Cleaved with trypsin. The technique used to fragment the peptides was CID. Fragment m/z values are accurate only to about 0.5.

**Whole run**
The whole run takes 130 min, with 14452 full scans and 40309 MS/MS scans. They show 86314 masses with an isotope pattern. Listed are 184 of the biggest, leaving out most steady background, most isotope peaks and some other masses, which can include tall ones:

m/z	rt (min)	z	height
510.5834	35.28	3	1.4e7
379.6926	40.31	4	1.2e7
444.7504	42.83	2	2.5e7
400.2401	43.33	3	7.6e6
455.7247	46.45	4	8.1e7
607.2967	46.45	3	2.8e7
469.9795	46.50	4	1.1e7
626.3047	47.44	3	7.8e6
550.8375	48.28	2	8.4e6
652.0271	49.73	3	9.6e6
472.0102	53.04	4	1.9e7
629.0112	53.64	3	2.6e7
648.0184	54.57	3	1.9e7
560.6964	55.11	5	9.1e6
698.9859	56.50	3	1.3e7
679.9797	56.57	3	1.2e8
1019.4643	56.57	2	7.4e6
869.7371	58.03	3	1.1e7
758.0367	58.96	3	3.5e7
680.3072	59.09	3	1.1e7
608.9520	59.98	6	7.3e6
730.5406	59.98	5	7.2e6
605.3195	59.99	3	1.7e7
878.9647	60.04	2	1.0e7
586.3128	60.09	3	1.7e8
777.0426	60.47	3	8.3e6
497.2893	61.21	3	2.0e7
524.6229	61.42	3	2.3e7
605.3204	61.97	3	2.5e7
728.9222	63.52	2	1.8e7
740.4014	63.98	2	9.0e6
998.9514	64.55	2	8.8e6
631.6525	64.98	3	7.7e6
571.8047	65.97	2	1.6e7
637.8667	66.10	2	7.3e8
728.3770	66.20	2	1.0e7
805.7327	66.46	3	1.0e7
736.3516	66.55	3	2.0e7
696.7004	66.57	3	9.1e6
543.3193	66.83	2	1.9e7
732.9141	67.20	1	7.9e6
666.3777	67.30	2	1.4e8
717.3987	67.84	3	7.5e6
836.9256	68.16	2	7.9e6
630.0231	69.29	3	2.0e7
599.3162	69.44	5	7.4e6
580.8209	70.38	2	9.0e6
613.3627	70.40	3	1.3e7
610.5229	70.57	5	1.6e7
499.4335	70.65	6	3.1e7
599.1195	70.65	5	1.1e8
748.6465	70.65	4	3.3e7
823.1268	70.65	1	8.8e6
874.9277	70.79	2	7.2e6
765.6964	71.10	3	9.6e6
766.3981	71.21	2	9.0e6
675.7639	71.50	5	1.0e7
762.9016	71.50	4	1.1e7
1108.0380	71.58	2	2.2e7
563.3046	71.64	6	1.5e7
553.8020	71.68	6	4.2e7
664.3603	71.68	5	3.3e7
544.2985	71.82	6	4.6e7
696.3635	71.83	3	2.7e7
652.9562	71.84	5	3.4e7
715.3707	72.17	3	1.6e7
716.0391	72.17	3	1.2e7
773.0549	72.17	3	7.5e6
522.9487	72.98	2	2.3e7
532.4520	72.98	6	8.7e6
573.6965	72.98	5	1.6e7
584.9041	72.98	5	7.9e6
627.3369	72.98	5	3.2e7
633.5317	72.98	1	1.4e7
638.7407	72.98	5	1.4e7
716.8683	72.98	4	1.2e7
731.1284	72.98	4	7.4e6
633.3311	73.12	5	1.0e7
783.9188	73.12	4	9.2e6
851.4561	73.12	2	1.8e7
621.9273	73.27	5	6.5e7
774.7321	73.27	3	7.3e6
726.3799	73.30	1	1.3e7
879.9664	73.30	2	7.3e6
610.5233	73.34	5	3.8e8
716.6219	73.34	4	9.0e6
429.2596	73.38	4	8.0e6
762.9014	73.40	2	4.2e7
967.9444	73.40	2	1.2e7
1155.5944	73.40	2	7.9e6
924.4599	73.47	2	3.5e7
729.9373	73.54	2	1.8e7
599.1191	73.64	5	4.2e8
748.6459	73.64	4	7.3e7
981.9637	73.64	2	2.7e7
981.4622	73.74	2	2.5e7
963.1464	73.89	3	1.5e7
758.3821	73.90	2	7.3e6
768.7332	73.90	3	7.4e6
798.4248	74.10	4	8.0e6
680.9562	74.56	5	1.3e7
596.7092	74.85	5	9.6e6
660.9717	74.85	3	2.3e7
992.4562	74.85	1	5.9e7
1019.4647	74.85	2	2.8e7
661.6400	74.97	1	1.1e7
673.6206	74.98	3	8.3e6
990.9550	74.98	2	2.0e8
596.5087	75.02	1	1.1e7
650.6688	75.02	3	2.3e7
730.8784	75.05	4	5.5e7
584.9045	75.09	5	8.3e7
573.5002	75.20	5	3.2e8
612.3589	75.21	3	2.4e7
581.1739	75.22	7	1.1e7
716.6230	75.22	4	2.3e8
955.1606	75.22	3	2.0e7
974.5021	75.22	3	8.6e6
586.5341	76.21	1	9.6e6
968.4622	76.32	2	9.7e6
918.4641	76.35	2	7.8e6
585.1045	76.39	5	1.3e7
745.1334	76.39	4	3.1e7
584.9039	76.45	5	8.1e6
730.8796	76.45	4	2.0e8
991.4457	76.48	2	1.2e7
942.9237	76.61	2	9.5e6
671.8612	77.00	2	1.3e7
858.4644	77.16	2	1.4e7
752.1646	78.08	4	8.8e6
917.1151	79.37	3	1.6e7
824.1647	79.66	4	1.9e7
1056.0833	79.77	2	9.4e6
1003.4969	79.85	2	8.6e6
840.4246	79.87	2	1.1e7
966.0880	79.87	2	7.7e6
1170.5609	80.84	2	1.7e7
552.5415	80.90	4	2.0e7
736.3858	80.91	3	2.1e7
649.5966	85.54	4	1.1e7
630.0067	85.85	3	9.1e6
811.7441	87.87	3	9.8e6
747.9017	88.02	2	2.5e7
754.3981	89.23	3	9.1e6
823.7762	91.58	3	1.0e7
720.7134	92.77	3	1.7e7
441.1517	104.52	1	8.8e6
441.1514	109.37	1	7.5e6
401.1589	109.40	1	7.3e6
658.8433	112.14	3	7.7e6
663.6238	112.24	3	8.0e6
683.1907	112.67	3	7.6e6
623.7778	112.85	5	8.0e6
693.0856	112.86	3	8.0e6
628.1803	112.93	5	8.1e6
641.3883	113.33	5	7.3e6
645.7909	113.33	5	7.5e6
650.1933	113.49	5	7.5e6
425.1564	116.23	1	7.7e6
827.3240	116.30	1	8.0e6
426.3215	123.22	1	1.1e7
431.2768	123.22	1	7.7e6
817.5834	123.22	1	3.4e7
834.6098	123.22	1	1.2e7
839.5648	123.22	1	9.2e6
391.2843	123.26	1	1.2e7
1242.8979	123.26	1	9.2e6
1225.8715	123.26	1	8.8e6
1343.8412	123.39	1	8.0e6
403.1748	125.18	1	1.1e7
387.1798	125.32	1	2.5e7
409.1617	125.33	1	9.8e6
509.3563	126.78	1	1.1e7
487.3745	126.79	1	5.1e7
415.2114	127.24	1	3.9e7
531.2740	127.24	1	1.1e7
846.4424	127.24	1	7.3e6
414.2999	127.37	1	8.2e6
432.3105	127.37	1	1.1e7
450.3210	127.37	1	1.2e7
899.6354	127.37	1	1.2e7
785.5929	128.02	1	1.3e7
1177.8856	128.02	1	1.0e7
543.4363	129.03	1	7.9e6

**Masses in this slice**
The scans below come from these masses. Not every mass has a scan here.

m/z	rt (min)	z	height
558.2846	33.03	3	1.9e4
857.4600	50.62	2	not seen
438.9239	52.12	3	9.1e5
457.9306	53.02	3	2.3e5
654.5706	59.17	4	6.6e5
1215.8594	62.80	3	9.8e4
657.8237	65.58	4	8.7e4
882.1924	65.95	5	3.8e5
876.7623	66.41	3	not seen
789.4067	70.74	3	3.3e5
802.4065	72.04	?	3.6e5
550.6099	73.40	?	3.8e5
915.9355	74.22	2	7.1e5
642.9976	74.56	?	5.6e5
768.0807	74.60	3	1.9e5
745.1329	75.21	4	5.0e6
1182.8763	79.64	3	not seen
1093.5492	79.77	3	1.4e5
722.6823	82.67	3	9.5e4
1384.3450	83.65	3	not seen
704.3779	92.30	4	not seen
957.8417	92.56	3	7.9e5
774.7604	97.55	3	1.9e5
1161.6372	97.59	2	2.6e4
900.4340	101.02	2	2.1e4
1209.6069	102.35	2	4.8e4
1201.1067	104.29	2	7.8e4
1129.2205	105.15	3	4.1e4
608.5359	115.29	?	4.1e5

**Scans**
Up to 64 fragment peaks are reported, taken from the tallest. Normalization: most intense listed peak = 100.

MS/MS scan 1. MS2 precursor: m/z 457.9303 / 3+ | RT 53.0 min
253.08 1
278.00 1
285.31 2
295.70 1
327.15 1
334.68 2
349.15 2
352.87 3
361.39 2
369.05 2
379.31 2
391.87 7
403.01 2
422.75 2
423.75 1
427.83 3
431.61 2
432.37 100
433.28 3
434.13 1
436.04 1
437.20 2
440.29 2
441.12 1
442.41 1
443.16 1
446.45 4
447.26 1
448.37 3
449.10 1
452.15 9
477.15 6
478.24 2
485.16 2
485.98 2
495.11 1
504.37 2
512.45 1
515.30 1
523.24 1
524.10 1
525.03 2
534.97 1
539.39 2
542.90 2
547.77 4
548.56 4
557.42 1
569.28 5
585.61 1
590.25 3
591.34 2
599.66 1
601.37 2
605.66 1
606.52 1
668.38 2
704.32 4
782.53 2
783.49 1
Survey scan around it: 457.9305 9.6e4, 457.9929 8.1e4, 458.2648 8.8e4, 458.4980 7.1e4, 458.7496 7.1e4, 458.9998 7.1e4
Possible peptides: {"(cam)-LRLEVNLQAMK": "85%"}
Labelled peaks: 349.15 = y(3), 477.15 = y(4), 590.25 = y(5), 704.32 = y(6), 352.87 = y(6)²⁺, 440.29 = b(3), 569.28 = b(4), 285.31 = b(4)²⁺, 668.38 = b(5), 334.68 = b(5)²⁺, 782.53 = b(6), 391.87 = b(6)²⁺, 448.37 = b(7)²⁺, 547.77 = b(9)²⁺, 452.15 = precursor-H2O³⁺, 478.24 = y(4) iso1, 591.34 = y(5) iso1, 783.49 = b(6) iso1

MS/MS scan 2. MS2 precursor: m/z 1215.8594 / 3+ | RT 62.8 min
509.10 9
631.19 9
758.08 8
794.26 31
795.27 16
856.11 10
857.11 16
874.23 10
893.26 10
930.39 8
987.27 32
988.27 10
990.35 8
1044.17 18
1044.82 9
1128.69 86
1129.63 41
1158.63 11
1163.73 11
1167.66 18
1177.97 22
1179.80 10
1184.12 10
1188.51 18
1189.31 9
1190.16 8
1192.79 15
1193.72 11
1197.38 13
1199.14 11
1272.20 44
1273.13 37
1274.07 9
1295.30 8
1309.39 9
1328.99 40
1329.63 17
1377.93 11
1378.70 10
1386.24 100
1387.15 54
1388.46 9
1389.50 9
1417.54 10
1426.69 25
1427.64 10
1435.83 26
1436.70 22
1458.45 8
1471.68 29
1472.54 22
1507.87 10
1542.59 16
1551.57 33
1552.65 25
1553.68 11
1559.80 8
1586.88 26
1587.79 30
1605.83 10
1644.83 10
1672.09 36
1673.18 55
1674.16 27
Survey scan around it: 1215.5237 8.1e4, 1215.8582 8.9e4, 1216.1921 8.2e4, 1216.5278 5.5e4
Possible peptides: {"NGEGDAC(cam)AVDIDGDGILNERDN(deam)C(cam)QYVYNVDQR": "40%", "NGEGDAC(cam)AVDIDGDGILN(deam)ERDNC(cam)QYVYNVDQR": "20%", "NGEGDAC(cam)AVDIDGDGILNERDNC(cam)Q(deam)YVYNVDQR": "15%"}
Too few site-determining ions to place the modification firmly.
Labelled peaks under the best match: 631.19 = y(5), 794.26 = y(6), 893.26 = y(7), 930.39 = y(14)²⁺, 1044.17 = y(16)²⁺, 1128.69 = y(18)²⁺, 1328.99 = y(22)²⁺, 1471.68 = y(25)²⁺, 1551.57 = y(26)²⁺, 1644.83 = y(28)²⁺, 1673.18 = y(29)²⁺, 874.23 = b(9), 1559.80 = b(16), 1295.30 = b(24)²⁺, 1426.69 = b(26)²⁺, 1672.09 = b(30)²⁺, 1417.54 = b(26)-H2O²⁺, 1605.83 = b(29)-H2O²⁺, 795.27 = y(6) iso1

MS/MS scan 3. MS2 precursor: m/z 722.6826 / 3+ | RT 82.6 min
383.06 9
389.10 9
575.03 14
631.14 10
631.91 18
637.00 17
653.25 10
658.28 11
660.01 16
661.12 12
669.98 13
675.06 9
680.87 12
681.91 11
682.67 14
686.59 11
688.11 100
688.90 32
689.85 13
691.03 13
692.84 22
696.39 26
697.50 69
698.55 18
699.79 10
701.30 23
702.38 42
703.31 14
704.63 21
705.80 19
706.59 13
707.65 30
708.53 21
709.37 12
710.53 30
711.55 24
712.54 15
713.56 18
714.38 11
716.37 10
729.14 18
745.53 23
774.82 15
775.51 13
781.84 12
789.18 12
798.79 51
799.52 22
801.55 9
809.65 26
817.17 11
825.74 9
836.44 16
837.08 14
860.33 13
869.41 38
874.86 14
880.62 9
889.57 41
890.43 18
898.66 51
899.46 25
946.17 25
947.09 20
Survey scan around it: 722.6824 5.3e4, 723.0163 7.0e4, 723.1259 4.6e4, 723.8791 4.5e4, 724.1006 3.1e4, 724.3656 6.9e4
Possible peptides: {"C(cam)DLC(cam)QEVLADIGFVKN(deam)AGR": "70%"}
Labelled peaks: 575.03 = y(11)²⁺, 680.87 = y(13)²⁺, 745.53 = y(14)²⁺, 809.65 = y(15)²⁺, 889.57 = y(16)²⁺, 946.17 = y(17)²⁺, 389.10 = b(3), 688.11 = b(12)²⁺

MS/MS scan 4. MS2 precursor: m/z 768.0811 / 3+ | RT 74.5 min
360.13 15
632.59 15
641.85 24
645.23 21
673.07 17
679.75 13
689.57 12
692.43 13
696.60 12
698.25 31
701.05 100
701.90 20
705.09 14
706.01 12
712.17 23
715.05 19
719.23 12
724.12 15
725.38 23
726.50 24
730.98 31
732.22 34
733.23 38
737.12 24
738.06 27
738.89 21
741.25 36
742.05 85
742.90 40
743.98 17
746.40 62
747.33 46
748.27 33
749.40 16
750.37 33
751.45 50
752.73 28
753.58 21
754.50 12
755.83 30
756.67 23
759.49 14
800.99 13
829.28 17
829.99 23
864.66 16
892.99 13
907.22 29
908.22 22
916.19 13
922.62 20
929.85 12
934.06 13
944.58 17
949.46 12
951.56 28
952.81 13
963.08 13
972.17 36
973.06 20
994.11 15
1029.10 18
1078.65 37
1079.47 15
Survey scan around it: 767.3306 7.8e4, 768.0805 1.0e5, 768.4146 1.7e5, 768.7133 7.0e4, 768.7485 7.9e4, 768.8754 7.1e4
Possible peptides: {"RVTILVDGGELELFDGEVNVK": "99%"}
Labelled peaks: 360.13 = y(3), 645.23 = y(6), 696.60 = y(12)²⁺, 641.85 = b(12)²⁺, 698.25 = b(13)²⁺, 922.62 = b(17)²⁺, 972.17 = b(18)²⁺, 1029.10 = b(19)²⁺, 1078.65 = b(20)²⁺

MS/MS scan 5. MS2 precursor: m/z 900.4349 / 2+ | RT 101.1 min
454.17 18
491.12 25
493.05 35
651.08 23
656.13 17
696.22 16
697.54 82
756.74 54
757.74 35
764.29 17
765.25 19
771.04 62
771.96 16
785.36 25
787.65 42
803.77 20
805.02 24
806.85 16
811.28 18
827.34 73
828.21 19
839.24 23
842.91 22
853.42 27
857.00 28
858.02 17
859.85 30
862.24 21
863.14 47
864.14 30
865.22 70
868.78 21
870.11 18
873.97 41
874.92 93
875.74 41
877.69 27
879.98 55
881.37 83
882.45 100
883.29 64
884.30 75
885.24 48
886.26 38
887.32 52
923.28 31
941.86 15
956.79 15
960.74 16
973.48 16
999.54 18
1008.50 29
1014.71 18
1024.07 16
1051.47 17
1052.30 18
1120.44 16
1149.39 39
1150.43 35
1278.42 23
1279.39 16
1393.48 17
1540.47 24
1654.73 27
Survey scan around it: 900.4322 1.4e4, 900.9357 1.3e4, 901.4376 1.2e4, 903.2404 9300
Possible peptides: {"(cam)-FADEFNRLVEDFLQ": "30%"}
Labelled peaks: 651.08 = y(5), 863.14 = y(7), 1149.39 = b(9), 1278.42 = b(10), 1393.48 = b(11), 697.54 = b(11)²⁺, 1540.47 = b(12), 771.04 = b(12)²⁺, 764.29 = b(6)-NH3, 864.14 = y(7) iso1, 1150.43 = b(9) iso1, 1279.39 = b(10) iso1

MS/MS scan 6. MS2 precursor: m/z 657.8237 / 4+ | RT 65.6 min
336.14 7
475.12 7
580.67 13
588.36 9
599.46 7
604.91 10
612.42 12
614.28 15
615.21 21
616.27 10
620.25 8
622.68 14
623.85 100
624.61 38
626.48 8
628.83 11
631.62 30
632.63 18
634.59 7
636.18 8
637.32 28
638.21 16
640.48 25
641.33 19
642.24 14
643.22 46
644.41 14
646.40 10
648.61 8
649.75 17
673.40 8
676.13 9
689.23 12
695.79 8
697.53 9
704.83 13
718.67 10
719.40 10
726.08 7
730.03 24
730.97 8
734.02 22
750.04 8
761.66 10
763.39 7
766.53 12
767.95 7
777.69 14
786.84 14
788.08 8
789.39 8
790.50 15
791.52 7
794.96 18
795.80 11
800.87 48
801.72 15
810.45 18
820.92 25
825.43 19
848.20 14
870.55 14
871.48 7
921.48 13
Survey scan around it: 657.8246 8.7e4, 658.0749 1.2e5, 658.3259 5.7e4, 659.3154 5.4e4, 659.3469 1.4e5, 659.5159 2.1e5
Possible peptides: unassigned

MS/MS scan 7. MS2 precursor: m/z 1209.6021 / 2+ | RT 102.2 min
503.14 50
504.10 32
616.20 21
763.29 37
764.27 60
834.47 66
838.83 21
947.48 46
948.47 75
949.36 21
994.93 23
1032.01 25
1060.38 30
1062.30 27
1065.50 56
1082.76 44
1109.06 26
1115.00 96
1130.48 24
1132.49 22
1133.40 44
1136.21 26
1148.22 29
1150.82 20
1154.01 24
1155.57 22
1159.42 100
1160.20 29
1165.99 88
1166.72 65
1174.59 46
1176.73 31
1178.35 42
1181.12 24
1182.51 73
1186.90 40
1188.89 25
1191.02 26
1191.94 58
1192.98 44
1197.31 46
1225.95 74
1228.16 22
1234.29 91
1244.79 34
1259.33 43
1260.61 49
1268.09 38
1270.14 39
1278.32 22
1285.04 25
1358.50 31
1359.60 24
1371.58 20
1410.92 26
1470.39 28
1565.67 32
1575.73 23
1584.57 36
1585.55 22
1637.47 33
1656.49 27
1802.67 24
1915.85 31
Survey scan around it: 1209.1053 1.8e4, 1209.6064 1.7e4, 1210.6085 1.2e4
Possible peptides: {"TM(ox)ADSSYASEVQ(deam)AILAFLSLQR": "85%"}
Labelled peaks: 503.14 = y(4), 616.20 = y(5), 763.29 = y(6), 834.47 = y(7), 947.48 = y(8), 1060.38 = y(9), 1260.61 = y(11), 1575.73 = y(14), 1159.42 = y(21)²⁺, 1358.50 = b(13), 1584.57 = b(15), 1802.67 = b(17), 1915.85 = b(18), 1130.48 = a(11), 1585.55 = b(15) iso1

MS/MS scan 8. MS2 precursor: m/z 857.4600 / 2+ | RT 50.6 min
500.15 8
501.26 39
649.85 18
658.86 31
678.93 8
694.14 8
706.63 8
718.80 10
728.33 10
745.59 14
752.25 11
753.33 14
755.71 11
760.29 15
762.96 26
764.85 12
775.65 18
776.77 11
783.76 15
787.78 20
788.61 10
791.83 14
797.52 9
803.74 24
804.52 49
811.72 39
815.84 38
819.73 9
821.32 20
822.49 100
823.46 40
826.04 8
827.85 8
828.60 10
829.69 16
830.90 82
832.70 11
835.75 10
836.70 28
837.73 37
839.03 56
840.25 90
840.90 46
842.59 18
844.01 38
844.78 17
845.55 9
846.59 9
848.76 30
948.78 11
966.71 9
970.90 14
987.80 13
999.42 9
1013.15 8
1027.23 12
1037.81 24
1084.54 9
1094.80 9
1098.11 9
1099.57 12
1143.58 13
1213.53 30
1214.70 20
Possible peptides: no confident match

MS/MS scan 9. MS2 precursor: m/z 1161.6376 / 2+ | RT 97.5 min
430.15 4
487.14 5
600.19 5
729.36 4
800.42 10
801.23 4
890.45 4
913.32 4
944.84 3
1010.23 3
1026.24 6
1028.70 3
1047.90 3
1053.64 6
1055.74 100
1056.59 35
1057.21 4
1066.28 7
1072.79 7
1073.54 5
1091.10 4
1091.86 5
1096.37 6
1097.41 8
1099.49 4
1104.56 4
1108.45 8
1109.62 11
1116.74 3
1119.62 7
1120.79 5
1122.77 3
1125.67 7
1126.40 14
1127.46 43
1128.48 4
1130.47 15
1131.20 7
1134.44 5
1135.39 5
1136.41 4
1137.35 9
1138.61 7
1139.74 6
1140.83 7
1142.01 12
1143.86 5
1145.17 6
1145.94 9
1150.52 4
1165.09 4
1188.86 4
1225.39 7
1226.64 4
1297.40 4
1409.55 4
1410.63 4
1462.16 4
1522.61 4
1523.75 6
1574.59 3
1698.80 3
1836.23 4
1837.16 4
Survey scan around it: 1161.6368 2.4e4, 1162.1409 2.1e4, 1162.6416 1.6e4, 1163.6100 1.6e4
Possible peptides: {"VIPGAAEGSSDLAQLLAELGGVVR": "90%"}
Labelled peaks: 430.15 = y(4), 487.14 = y(5), 600.19 = y(6), 729.36 = y(7), 800.42 = y(8), 913.32 = y(9), 1055.74 = y(22)²⁺, 1097.41 = b(12), 1409.55 = b(15), 1523.75 = y(15)-NH3, 1150.52 = b(13)-H2O, 801.23 = y(8) iso1, 1410.63 = b(15) iso1

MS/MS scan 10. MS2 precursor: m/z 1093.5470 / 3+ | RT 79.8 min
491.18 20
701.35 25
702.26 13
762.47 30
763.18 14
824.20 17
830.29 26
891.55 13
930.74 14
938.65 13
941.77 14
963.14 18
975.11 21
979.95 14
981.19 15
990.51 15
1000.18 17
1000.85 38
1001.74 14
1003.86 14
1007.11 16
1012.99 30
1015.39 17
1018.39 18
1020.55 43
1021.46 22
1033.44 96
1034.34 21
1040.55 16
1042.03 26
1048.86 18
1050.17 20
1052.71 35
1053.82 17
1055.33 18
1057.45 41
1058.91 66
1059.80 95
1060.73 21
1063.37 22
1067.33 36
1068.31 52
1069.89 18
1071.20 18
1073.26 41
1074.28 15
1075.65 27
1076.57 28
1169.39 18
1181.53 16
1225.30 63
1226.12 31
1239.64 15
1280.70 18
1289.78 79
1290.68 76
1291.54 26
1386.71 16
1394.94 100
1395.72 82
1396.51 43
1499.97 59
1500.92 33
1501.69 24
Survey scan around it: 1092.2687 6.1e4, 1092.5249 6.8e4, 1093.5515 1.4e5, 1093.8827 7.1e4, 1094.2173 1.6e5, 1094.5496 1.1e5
Possible peptides: {"VLALYNQHNPGASASPC(cam)C(cam)VPQALEPLPIVY": "60%"}
Labelled peaks: 491.18 = y(4), 701.35 = y(6), 830.29 = y(7), 1239.64 = y(11), 762.47 = b(15)²⁺, 1020.55 = b(19)²⁺, 1225.30 = b(23)²⁺, 1289.78 = b(24)²⁺, 1394.94 = b(26)²⁺, 1499.97 = b(28)²⁺, 1280.70 = b(24)-H2O²⁺, 702.26 = y(6) iso1

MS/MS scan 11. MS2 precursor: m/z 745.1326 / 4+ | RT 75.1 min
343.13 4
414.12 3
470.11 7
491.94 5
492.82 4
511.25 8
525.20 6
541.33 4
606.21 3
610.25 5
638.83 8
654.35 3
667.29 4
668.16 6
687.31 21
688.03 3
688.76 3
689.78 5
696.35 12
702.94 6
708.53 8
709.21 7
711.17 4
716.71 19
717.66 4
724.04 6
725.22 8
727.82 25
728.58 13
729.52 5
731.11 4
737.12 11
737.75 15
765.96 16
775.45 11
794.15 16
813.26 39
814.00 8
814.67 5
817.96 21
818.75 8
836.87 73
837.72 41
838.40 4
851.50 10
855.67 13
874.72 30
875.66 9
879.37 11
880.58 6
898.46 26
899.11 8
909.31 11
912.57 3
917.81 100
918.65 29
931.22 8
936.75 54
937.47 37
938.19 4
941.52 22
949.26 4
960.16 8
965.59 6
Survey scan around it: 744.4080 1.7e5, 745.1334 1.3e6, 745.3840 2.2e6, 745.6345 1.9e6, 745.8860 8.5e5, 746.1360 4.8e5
Possible peptides: no confident match

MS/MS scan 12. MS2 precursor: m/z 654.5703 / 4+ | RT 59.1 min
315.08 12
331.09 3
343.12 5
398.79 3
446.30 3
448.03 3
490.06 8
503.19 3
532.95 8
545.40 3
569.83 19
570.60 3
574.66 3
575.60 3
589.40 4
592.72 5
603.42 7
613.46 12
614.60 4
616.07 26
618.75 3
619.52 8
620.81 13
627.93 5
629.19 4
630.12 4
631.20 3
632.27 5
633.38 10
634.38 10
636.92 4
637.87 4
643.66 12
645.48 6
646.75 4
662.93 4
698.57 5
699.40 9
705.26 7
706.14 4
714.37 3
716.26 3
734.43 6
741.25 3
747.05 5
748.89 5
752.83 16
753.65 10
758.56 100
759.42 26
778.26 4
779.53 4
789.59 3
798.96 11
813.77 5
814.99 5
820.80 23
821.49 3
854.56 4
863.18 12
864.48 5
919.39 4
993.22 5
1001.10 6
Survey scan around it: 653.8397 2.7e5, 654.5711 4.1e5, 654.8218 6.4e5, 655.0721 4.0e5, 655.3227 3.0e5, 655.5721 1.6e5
Possible peptides: {"(cam)-VWC(cam)QFLQEGC(cam)HPLVTSAVDRR": "80%"}
Labelled peaks: 331.09 = y(2), 446.30 = y(3), 545.40 = y(4), 734.43 = y(13)²⁺, 490.06 = y(13)³⁺, 798.96 = y(14)²⁺, 532.95 = y(14)³⁺, 863.18 = y(15)²⁺, 758.56 = y(19)³⁺, 820.80 = y(20)³⁺, 343.12 = b(2), 503.19 = b(3), 778.26 = b(5), 315.08 = a(2)

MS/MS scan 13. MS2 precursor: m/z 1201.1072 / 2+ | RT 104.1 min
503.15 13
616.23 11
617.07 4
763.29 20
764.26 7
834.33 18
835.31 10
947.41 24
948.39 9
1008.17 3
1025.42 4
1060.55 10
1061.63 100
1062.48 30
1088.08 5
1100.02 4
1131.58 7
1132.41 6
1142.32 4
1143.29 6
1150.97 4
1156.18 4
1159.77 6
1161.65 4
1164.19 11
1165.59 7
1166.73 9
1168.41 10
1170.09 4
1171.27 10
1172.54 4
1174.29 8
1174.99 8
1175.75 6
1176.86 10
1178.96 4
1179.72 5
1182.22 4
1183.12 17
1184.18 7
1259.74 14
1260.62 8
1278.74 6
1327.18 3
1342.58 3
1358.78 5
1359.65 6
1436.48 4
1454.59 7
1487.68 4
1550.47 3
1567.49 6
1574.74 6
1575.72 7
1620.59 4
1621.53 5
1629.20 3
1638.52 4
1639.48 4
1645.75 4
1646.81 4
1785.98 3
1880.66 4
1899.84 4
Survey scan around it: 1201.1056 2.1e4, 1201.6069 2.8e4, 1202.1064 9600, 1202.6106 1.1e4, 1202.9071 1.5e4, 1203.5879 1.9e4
Against scan 7, this peptide measures about 16.99 Da lighter. Recurring here: scan 7's y(4), y(5), y(6), y(7), y(8) and y(9). Shifted by that mass: that scan's b(15) to 1567.49.
Possible peptides: {"TMADSSYASEVQAILAFLSLQR": "99%"}
Labelled peaks: 503.15 = y(4), 616.23 = y(5), 763.29 = y(6), 834.33 = y(7), 947.41 = y(8), 1060.55 = y(9), 1131.58 = y(10), 1259.74 = y(11), 1358.78 = y(12), 1487.68 = y(13), 1574.74 = y(14), 1645.75 = y(15), 1142.32 = b(11), 1454.59 = b(14), 1567.49 = b(15), 1638.52 = b(16), 1436.48 = b(14)-H2O, 1620.59 = b(16)-H2O, 1621.53 = b(16)-NH3, 617.07 = y(5) iso1, 764.26 = y(6) iso1, 835.31 = y(7) iso1, 1132.41 = y(10) iso1, 1260.62 = y(11) iso1, 1639.48 = b(16) iso1, 1646.81 = y(15) iso1

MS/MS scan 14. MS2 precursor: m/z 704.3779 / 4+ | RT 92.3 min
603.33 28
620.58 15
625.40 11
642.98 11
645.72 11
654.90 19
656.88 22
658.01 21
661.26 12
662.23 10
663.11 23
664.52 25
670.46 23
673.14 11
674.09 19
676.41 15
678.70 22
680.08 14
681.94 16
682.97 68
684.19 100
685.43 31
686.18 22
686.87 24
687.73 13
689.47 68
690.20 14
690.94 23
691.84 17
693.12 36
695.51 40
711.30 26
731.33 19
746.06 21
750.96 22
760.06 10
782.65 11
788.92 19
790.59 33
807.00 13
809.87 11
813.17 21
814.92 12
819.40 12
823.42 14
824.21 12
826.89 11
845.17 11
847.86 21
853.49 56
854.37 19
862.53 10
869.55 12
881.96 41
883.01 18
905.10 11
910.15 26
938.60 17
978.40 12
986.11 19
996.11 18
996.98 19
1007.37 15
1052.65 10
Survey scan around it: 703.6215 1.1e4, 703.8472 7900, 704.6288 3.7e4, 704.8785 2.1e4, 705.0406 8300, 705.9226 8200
Possible peptides: {"LGSLSPGVLDGLSQLQELYLQNNDLK": "90%"}
Labelled peaks: 603.33 = y(5), 731.33 = y(6), 1007.37 = y(8), 689.47 = y(11)²⁺, 853.49 = y(14)²⁺, 910.15 = y(15)²⁺, 938.60 = y(16)²⁺, 996.11 = y(17)²⁺, 1052.65 = y(18)²⁺, 711.30 = b(8), 663.11 = b(14)²⁺, 986.11 = b(19)²⁺

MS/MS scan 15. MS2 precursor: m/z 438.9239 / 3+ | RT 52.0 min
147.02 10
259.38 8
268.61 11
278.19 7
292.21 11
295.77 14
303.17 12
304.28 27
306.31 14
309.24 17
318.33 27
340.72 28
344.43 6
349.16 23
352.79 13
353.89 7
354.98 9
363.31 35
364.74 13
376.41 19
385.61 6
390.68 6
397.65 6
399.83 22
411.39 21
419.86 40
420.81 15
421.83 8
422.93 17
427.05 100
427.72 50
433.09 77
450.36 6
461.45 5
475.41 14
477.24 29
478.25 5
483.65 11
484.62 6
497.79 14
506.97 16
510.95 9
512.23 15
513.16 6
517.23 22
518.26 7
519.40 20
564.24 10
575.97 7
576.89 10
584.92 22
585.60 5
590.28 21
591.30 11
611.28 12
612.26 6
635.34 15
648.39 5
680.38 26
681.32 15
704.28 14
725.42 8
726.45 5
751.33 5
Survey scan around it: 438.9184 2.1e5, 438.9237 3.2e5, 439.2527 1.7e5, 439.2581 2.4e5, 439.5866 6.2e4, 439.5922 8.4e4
Against scan 1, the neutral mass is about 57.02 Da lighter. The peaks in common include that scan's y(3), y(4), y(5), y(6) and y(6)²⁺. Moved by the same mass, divided by the ion's charge: that scan's b(4) to 512.23, b(5) to 611.28, b(5)²⁺ to 306.31, b(6) to 725.42, b(6)²⁺ to 363.31.
Possible peptides: {"LRLEVNLQAMK": "99%"}
Labelled peaks: 147.02 = y(1), 278.19 = y(2), 349.16 = y(3), 477.24 = y(4), 590.28 = y(5), 295.77 = y(5)²⁺, 704.28 = y(6), 352.79 = y(6)²⁺, 512.23 = b(4), 611.28 = b(5), 306.31 = b(5)²⁺, 725.42 = b(6), 363.31 = b(6)²⁺, 419.86 = b(7)²⁺, 519.40 = b(9)²⁺, 584.92 = b(10)²⁺, 575.97 = b(10)-H2O²⁺, 433.09 = precursor-H2O³⁺, 478.25 = y(4) iso1, 513.16 = b(4) iso1, 612.26 = b(5) iso1

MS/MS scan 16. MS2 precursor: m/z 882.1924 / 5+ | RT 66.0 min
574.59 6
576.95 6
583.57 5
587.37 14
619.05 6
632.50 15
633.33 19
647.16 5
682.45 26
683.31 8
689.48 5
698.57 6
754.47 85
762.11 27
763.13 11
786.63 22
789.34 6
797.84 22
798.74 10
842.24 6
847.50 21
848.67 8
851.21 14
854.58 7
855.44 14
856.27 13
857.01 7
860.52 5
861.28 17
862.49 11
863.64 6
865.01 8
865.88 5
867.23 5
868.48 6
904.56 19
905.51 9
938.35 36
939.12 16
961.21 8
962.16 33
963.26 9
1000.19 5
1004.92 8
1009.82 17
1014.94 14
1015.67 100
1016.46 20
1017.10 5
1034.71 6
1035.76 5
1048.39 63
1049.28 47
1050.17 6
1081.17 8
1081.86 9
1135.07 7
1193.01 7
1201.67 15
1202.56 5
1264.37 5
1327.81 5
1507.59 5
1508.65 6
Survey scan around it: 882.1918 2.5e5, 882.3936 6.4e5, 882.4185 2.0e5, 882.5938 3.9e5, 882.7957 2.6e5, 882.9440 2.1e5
Possible peptides: {"AYHPQC(cam)FTC(cam)VVC(cam)AC(cam)PLEGTSFIVDQANQPHC(cam)VPDYHK picked at isotope +1": "30%", "AYHPQC(cam)FTC(cam)VVC(cam)AC(cam)PLEGTSFIVDQAN(deam)QPHC(cam)VPDYHK": "20%", "AYHPQC(cam)FTC(cam)VVC(cam)AC(cam)PLEGTSFIVDQANQ(deam)PHC(cam)VPDYHK": "10%", "AYHPQC(cam)FTC(cam)VVC(cam)AC(cam)PLEGTSFIVDQ(deam)ANQPHC(cam)VPDYHK": "10%"}
Labelled peaks under the best match: 576.95 = y(9)²⁺, 1034.71 = y(17)²⁺, 938.35 = y(24)³⁺, 962.16 = y(25)³⁺, 1048.39 = y(27)³⁺, 1081.17 = y(28)³⁺, 1264.37 = b(10), 682.45 = b(11)²⁺, 797.84 = b(13)²⁺ or y(13)²⁺, 904.56 = b(7) or y(15)²⁺

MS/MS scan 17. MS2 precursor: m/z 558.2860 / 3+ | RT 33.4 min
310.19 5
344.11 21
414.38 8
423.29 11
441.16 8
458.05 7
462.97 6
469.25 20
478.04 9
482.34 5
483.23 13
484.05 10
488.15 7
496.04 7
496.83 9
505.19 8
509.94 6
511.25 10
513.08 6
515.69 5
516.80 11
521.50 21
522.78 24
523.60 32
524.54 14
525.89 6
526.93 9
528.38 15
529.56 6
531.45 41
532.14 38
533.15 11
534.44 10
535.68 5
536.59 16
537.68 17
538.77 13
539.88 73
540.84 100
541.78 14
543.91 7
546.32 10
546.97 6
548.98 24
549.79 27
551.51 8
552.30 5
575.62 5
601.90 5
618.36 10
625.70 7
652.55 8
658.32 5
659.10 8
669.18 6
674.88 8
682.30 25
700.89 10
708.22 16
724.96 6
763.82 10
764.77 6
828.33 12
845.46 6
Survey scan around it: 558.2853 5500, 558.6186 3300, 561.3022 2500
Possible peptides: {"(cam)-RPPLC(cam)FHNGVQYK": "45%"}
Labelled peaks: 310.19 = y(2), 708.22 = y(6), 845.46 = y(7), 423.29 = y(7)²⁺, 496.83 = y(8)²⁺, 521.50 = b(4), 828.33 = b(6), 483.23 = b(7)²⁺, 618.36 = b(10)²⁺, 763.82 = b(12)²⁺, 531.45 = b(8)-H2O²⁺, 682.30 = b(11)²⁺ or y(11)²⁺

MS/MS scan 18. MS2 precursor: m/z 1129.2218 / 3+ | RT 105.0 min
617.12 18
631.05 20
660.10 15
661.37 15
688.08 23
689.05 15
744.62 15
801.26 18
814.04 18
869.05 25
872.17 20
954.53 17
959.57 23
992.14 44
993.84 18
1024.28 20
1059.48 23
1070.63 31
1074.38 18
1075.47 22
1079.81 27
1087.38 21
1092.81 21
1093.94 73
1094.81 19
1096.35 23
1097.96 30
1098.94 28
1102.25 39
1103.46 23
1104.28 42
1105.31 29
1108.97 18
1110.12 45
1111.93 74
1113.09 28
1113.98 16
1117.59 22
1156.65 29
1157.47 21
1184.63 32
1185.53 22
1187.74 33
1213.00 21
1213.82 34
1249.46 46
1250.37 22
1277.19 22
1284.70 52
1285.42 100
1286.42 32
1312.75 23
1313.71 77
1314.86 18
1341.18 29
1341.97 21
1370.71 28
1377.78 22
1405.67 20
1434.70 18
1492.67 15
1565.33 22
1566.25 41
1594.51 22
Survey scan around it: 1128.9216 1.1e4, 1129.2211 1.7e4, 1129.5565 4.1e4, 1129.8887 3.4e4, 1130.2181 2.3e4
Possible peptides: not identified

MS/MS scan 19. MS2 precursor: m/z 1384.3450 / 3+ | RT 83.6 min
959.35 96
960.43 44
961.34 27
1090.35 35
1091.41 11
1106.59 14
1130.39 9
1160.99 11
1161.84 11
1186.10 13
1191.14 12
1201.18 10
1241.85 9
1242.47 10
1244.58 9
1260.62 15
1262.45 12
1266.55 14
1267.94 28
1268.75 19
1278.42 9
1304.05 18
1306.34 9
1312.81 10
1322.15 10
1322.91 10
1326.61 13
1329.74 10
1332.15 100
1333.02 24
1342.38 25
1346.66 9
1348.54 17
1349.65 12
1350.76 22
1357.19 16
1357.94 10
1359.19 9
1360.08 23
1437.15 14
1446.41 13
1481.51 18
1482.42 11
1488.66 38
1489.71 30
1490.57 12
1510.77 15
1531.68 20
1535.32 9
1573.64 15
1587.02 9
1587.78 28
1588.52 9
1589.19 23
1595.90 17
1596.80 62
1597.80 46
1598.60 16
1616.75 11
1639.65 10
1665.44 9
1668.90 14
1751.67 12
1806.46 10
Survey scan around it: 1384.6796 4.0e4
Possible peptides: {"TQLEQLYQWAQVKPNSNQVNLASC(cam)C(cam)VMPPDLTAFAK picked at isotope +1": "25%", "TQLEQLYQWAQVKPN(deam)SNQVNLASC(cam)C(cam)VMPPDLTAFAK": "15%", "TQLEQLYQWAQVKPNSN(deam)QVNLASC(cam)C(cam)VMPPDLTAFAK": "10%", "TQLEQLYQWAQVKPNSNQVN(deam)LASC(cam)C(cam)VMPPDLTAFAK": "10%"}
Labelled peaks under the best match: 959.35 = y(9), 1090.35 = y(10), 1573.64 = y(28)²⁺, 1488.66 = b(12), 1616.75 = b(13), 960.43 = y(9) iso1, 1091.41 = y(10) iso1, 1489.71 = b(12) iso1

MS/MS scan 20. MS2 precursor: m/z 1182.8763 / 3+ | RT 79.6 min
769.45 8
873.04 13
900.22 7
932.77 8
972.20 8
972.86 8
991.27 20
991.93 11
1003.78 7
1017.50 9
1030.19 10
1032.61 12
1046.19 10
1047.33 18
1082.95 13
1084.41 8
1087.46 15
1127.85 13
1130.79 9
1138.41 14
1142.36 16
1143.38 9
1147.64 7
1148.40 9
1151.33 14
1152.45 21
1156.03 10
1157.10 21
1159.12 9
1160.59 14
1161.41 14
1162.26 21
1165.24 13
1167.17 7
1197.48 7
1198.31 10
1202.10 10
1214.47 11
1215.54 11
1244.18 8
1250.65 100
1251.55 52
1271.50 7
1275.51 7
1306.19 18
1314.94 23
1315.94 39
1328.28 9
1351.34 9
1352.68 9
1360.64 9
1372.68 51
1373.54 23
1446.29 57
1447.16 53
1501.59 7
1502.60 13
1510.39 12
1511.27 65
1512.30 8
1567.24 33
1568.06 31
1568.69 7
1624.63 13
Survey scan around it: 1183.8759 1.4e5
Possible peptides: {"WNILEFDEPTENDAQC(cam)LTRPYYSDVDVTR": "99%"}
Labelled peaks: 1214.47 = y(10), 873.04 = y(14)²⁺, 1030.19 = y(17)²⁺, 1087.46 = y(18)²⁺, 1202.10 = y(20)²⁺, 1250.65 = y(21)²⁺, 1372.68 = y(23)²⁺, 1446.29 = y(24)²⁺, 1567.24 = y(26)²⁺, 1082.95 = y(27)³⁺, 1047.33 = b(8), 1167.17 = b(19)²⁺, 1215.54 = b(20)²⁺, 1197.48 = y(10)-NH3, 1352.68 = y(11)-H2O, 1501.59 = y(25)-H2O²⁺, 972.86 = y(16)²⁺ or b(16)-H2O²⁺

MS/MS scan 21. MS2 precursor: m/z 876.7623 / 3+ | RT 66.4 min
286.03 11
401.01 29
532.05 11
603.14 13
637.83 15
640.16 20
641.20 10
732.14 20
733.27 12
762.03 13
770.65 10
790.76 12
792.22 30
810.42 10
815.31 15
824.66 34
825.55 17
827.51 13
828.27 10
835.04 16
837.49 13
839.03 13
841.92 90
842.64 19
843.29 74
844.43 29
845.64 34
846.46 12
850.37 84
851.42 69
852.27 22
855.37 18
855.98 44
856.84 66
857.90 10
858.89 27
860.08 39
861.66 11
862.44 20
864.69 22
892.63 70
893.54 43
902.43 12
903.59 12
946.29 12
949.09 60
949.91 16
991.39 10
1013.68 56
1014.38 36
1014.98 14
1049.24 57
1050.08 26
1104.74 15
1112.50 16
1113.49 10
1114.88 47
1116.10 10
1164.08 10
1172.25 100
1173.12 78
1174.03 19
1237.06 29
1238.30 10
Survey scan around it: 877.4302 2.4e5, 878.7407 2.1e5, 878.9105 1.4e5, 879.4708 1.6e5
Possible peptides: {"(cam)-VEDMAELTC(cam)LNEASVLHNLKER": "30%", "VE(cam)DMAELTC(cam)LNEASVLHNLKER": "5%"}
Too few site-determining ions to place the modification firmly.
Labelled peaks under the best match: 762.03 = y(13)²⁺, 841.92 = y(14)²⁺, 892.63 = y(15)²⁺, 949.09 = y(16)²⁺, 1013.68 = y(17)²⁺, 1049.24 = y(18)²⁺, 1114.88 = y(19)²⁺, 1172.25 = y(20)²⁺, 1237.06 = y(21)²⁺, 401.01 = b(3), 532.05 = b(4), 603.14 = b(5), 946.29 = b(8), 286.03 = b(2) or y(2)-H2O, 732.14 = b(12)²⁺ or b(6)

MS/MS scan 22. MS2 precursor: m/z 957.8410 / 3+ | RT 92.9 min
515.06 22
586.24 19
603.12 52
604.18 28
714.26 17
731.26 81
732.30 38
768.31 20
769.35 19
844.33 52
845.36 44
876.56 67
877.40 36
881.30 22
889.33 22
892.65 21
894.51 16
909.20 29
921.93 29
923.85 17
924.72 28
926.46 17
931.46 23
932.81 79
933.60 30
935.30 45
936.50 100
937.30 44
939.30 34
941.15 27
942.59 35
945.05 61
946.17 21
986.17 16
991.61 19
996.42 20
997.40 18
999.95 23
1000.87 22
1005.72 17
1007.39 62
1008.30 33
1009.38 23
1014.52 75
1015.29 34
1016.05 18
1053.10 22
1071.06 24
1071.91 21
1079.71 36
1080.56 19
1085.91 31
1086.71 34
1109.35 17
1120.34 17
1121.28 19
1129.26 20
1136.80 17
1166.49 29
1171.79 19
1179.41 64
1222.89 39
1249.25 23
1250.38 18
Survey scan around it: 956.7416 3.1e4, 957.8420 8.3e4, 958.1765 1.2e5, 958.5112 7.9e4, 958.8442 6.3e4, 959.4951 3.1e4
Against scan 14, the neutral mass is about 57.02 Da heavier. Recurring here: that scan's y(5), y(6) and y(8). Shifted by that mass, divided by the ion's charge: that scan's b(8) to 768.31, b(19)²⁺ to 1014.52.
Possible peptides: {"(cam)-LGSLSPGVLDGLSQLQELYLQNNDLK": "70%"}
Labelled peaks: 603.12 = y(5), 731.26 = y(6), 844.33 = y(7), 1007.39 = y(8), 1179.41 = y(21)²⁺, 1222.89 = y(22)²⁺, 768.31 = b(8), 996.42 = b(10), 1166.49 = b(12), 876.56 = b(17)²⁺, 932.81 = b(18)²⁺, 1014.52 = b(19)²⁺, 1071.06 = b(20)²⁺, 1249.25 = b(23)²⁺, 714.26 = y(6)-NH3, 923.85 = b(18)-H2O²⁺, 732.30 = y(6) iso1, 1008.30 = y(8) iso1

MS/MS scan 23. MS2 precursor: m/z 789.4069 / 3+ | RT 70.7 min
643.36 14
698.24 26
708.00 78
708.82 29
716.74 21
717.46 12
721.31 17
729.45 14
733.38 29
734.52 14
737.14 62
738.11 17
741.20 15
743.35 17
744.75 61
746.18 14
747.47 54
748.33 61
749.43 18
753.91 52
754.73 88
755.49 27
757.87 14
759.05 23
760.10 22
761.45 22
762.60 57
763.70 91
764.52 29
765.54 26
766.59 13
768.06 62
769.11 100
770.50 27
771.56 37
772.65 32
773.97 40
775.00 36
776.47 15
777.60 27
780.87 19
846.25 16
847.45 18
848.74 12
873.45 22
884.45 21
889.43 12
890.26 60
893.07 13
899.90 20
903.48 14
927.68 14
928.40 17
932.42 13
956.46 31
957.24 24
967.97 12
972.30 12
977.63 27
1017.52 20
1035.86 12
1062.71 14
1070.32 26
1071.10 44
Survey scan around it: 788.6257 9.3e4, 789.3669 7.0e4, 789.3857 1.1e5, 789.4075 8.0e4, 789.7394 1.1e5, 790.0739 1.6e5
Possible peptides: {"ILDLGSGSGRDC(cam)YVLSQLVGEK": "99%"}
Labelled peaks: 873.45 = y(8), 884.45 = y(16)²⁺, 743.35 = b(8), 747.47 = b(14)²⁺, 967.97 = b(18)²⁺, 1017.52 = b(19)²⁺, 956.46 = b(10) or y(18)²⁺

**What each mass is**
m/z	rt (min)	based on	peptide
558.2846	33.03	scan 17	(cam)-RPPLC(cam)FHNGVQYK (only a guess)
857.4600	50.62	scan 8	unknown
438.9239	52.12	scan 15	LRLEVNLQAMK
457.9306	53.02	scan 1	(cam)-LRLEVNLQAMK
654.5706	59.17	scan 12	(cam)-VWC(cam)QFLQEGC(cam)HPLVTSAVDRR (uncertain)
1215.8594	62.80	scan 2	NGEGDAC(cam)AVDIDGDGILNERDN(deam)C(cam)QYVYNVDQR (only a guess)
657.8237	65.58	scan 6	unknown
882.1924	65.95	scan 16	AYHPQC(cam)FTC(cam)VVC(cam)AC(cam)PLEGTSFIVDQANQPHC(cam)VPDYHK picked at isotope +1 (only a guess)
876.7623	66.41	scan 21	(cam)-VEDMAELTC(cam)LNEASVLHNLKER (only a guess)
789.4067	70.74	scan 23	ILDLGSGSGRDC(cam)YVLSQLVGEK
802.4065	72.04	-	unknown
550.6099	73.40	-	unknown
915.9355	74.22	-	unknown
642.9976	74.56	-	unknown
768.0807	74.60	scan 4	RVTILVDGGELELFDGEVNVK
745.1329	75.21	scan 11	unknown
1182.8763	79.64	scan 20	WNILEFDEPTENDAQC(cam)LTRPYYSDVDVTR
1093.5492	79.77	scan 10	VLALYNQHNPGASASPC(cam)C(cam)VPQALEPLPIVY (uncertain)
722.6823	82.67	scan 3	C(cam)DLC(cam)QEVLADIGFVKN(deam)AGR (uncertain)
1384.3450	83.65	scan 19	TQLEQLYQWAQVKPNSNQVNLASC(cam)C(cam)VMPPDLTAFAK picked at isotope +1 (only a guess)
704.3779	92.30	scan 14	LGSLSPGVLDGLSQLQELYLQNNDLK
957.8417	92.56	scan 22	(cam)-LGSLSPGVLDGLSQLQELYLQNNDLK (uncertain)
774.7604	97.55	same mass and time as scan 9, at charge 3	VIPGAAEGSSDLAQLLAELGGVVR
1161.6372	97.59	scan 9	VIPGAAEGSSDLAQLLAELGGVVR
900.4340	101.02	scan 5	(cam)-FADEFNRLVEDFLQ (only a guess)
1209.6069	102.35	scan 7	TM(ox)ADSSYASEVQ(deam)AILAFLSLQR
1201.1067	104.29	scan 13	TMADSSYASEVQAILAFLSLQR
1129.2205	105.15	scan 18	unknown
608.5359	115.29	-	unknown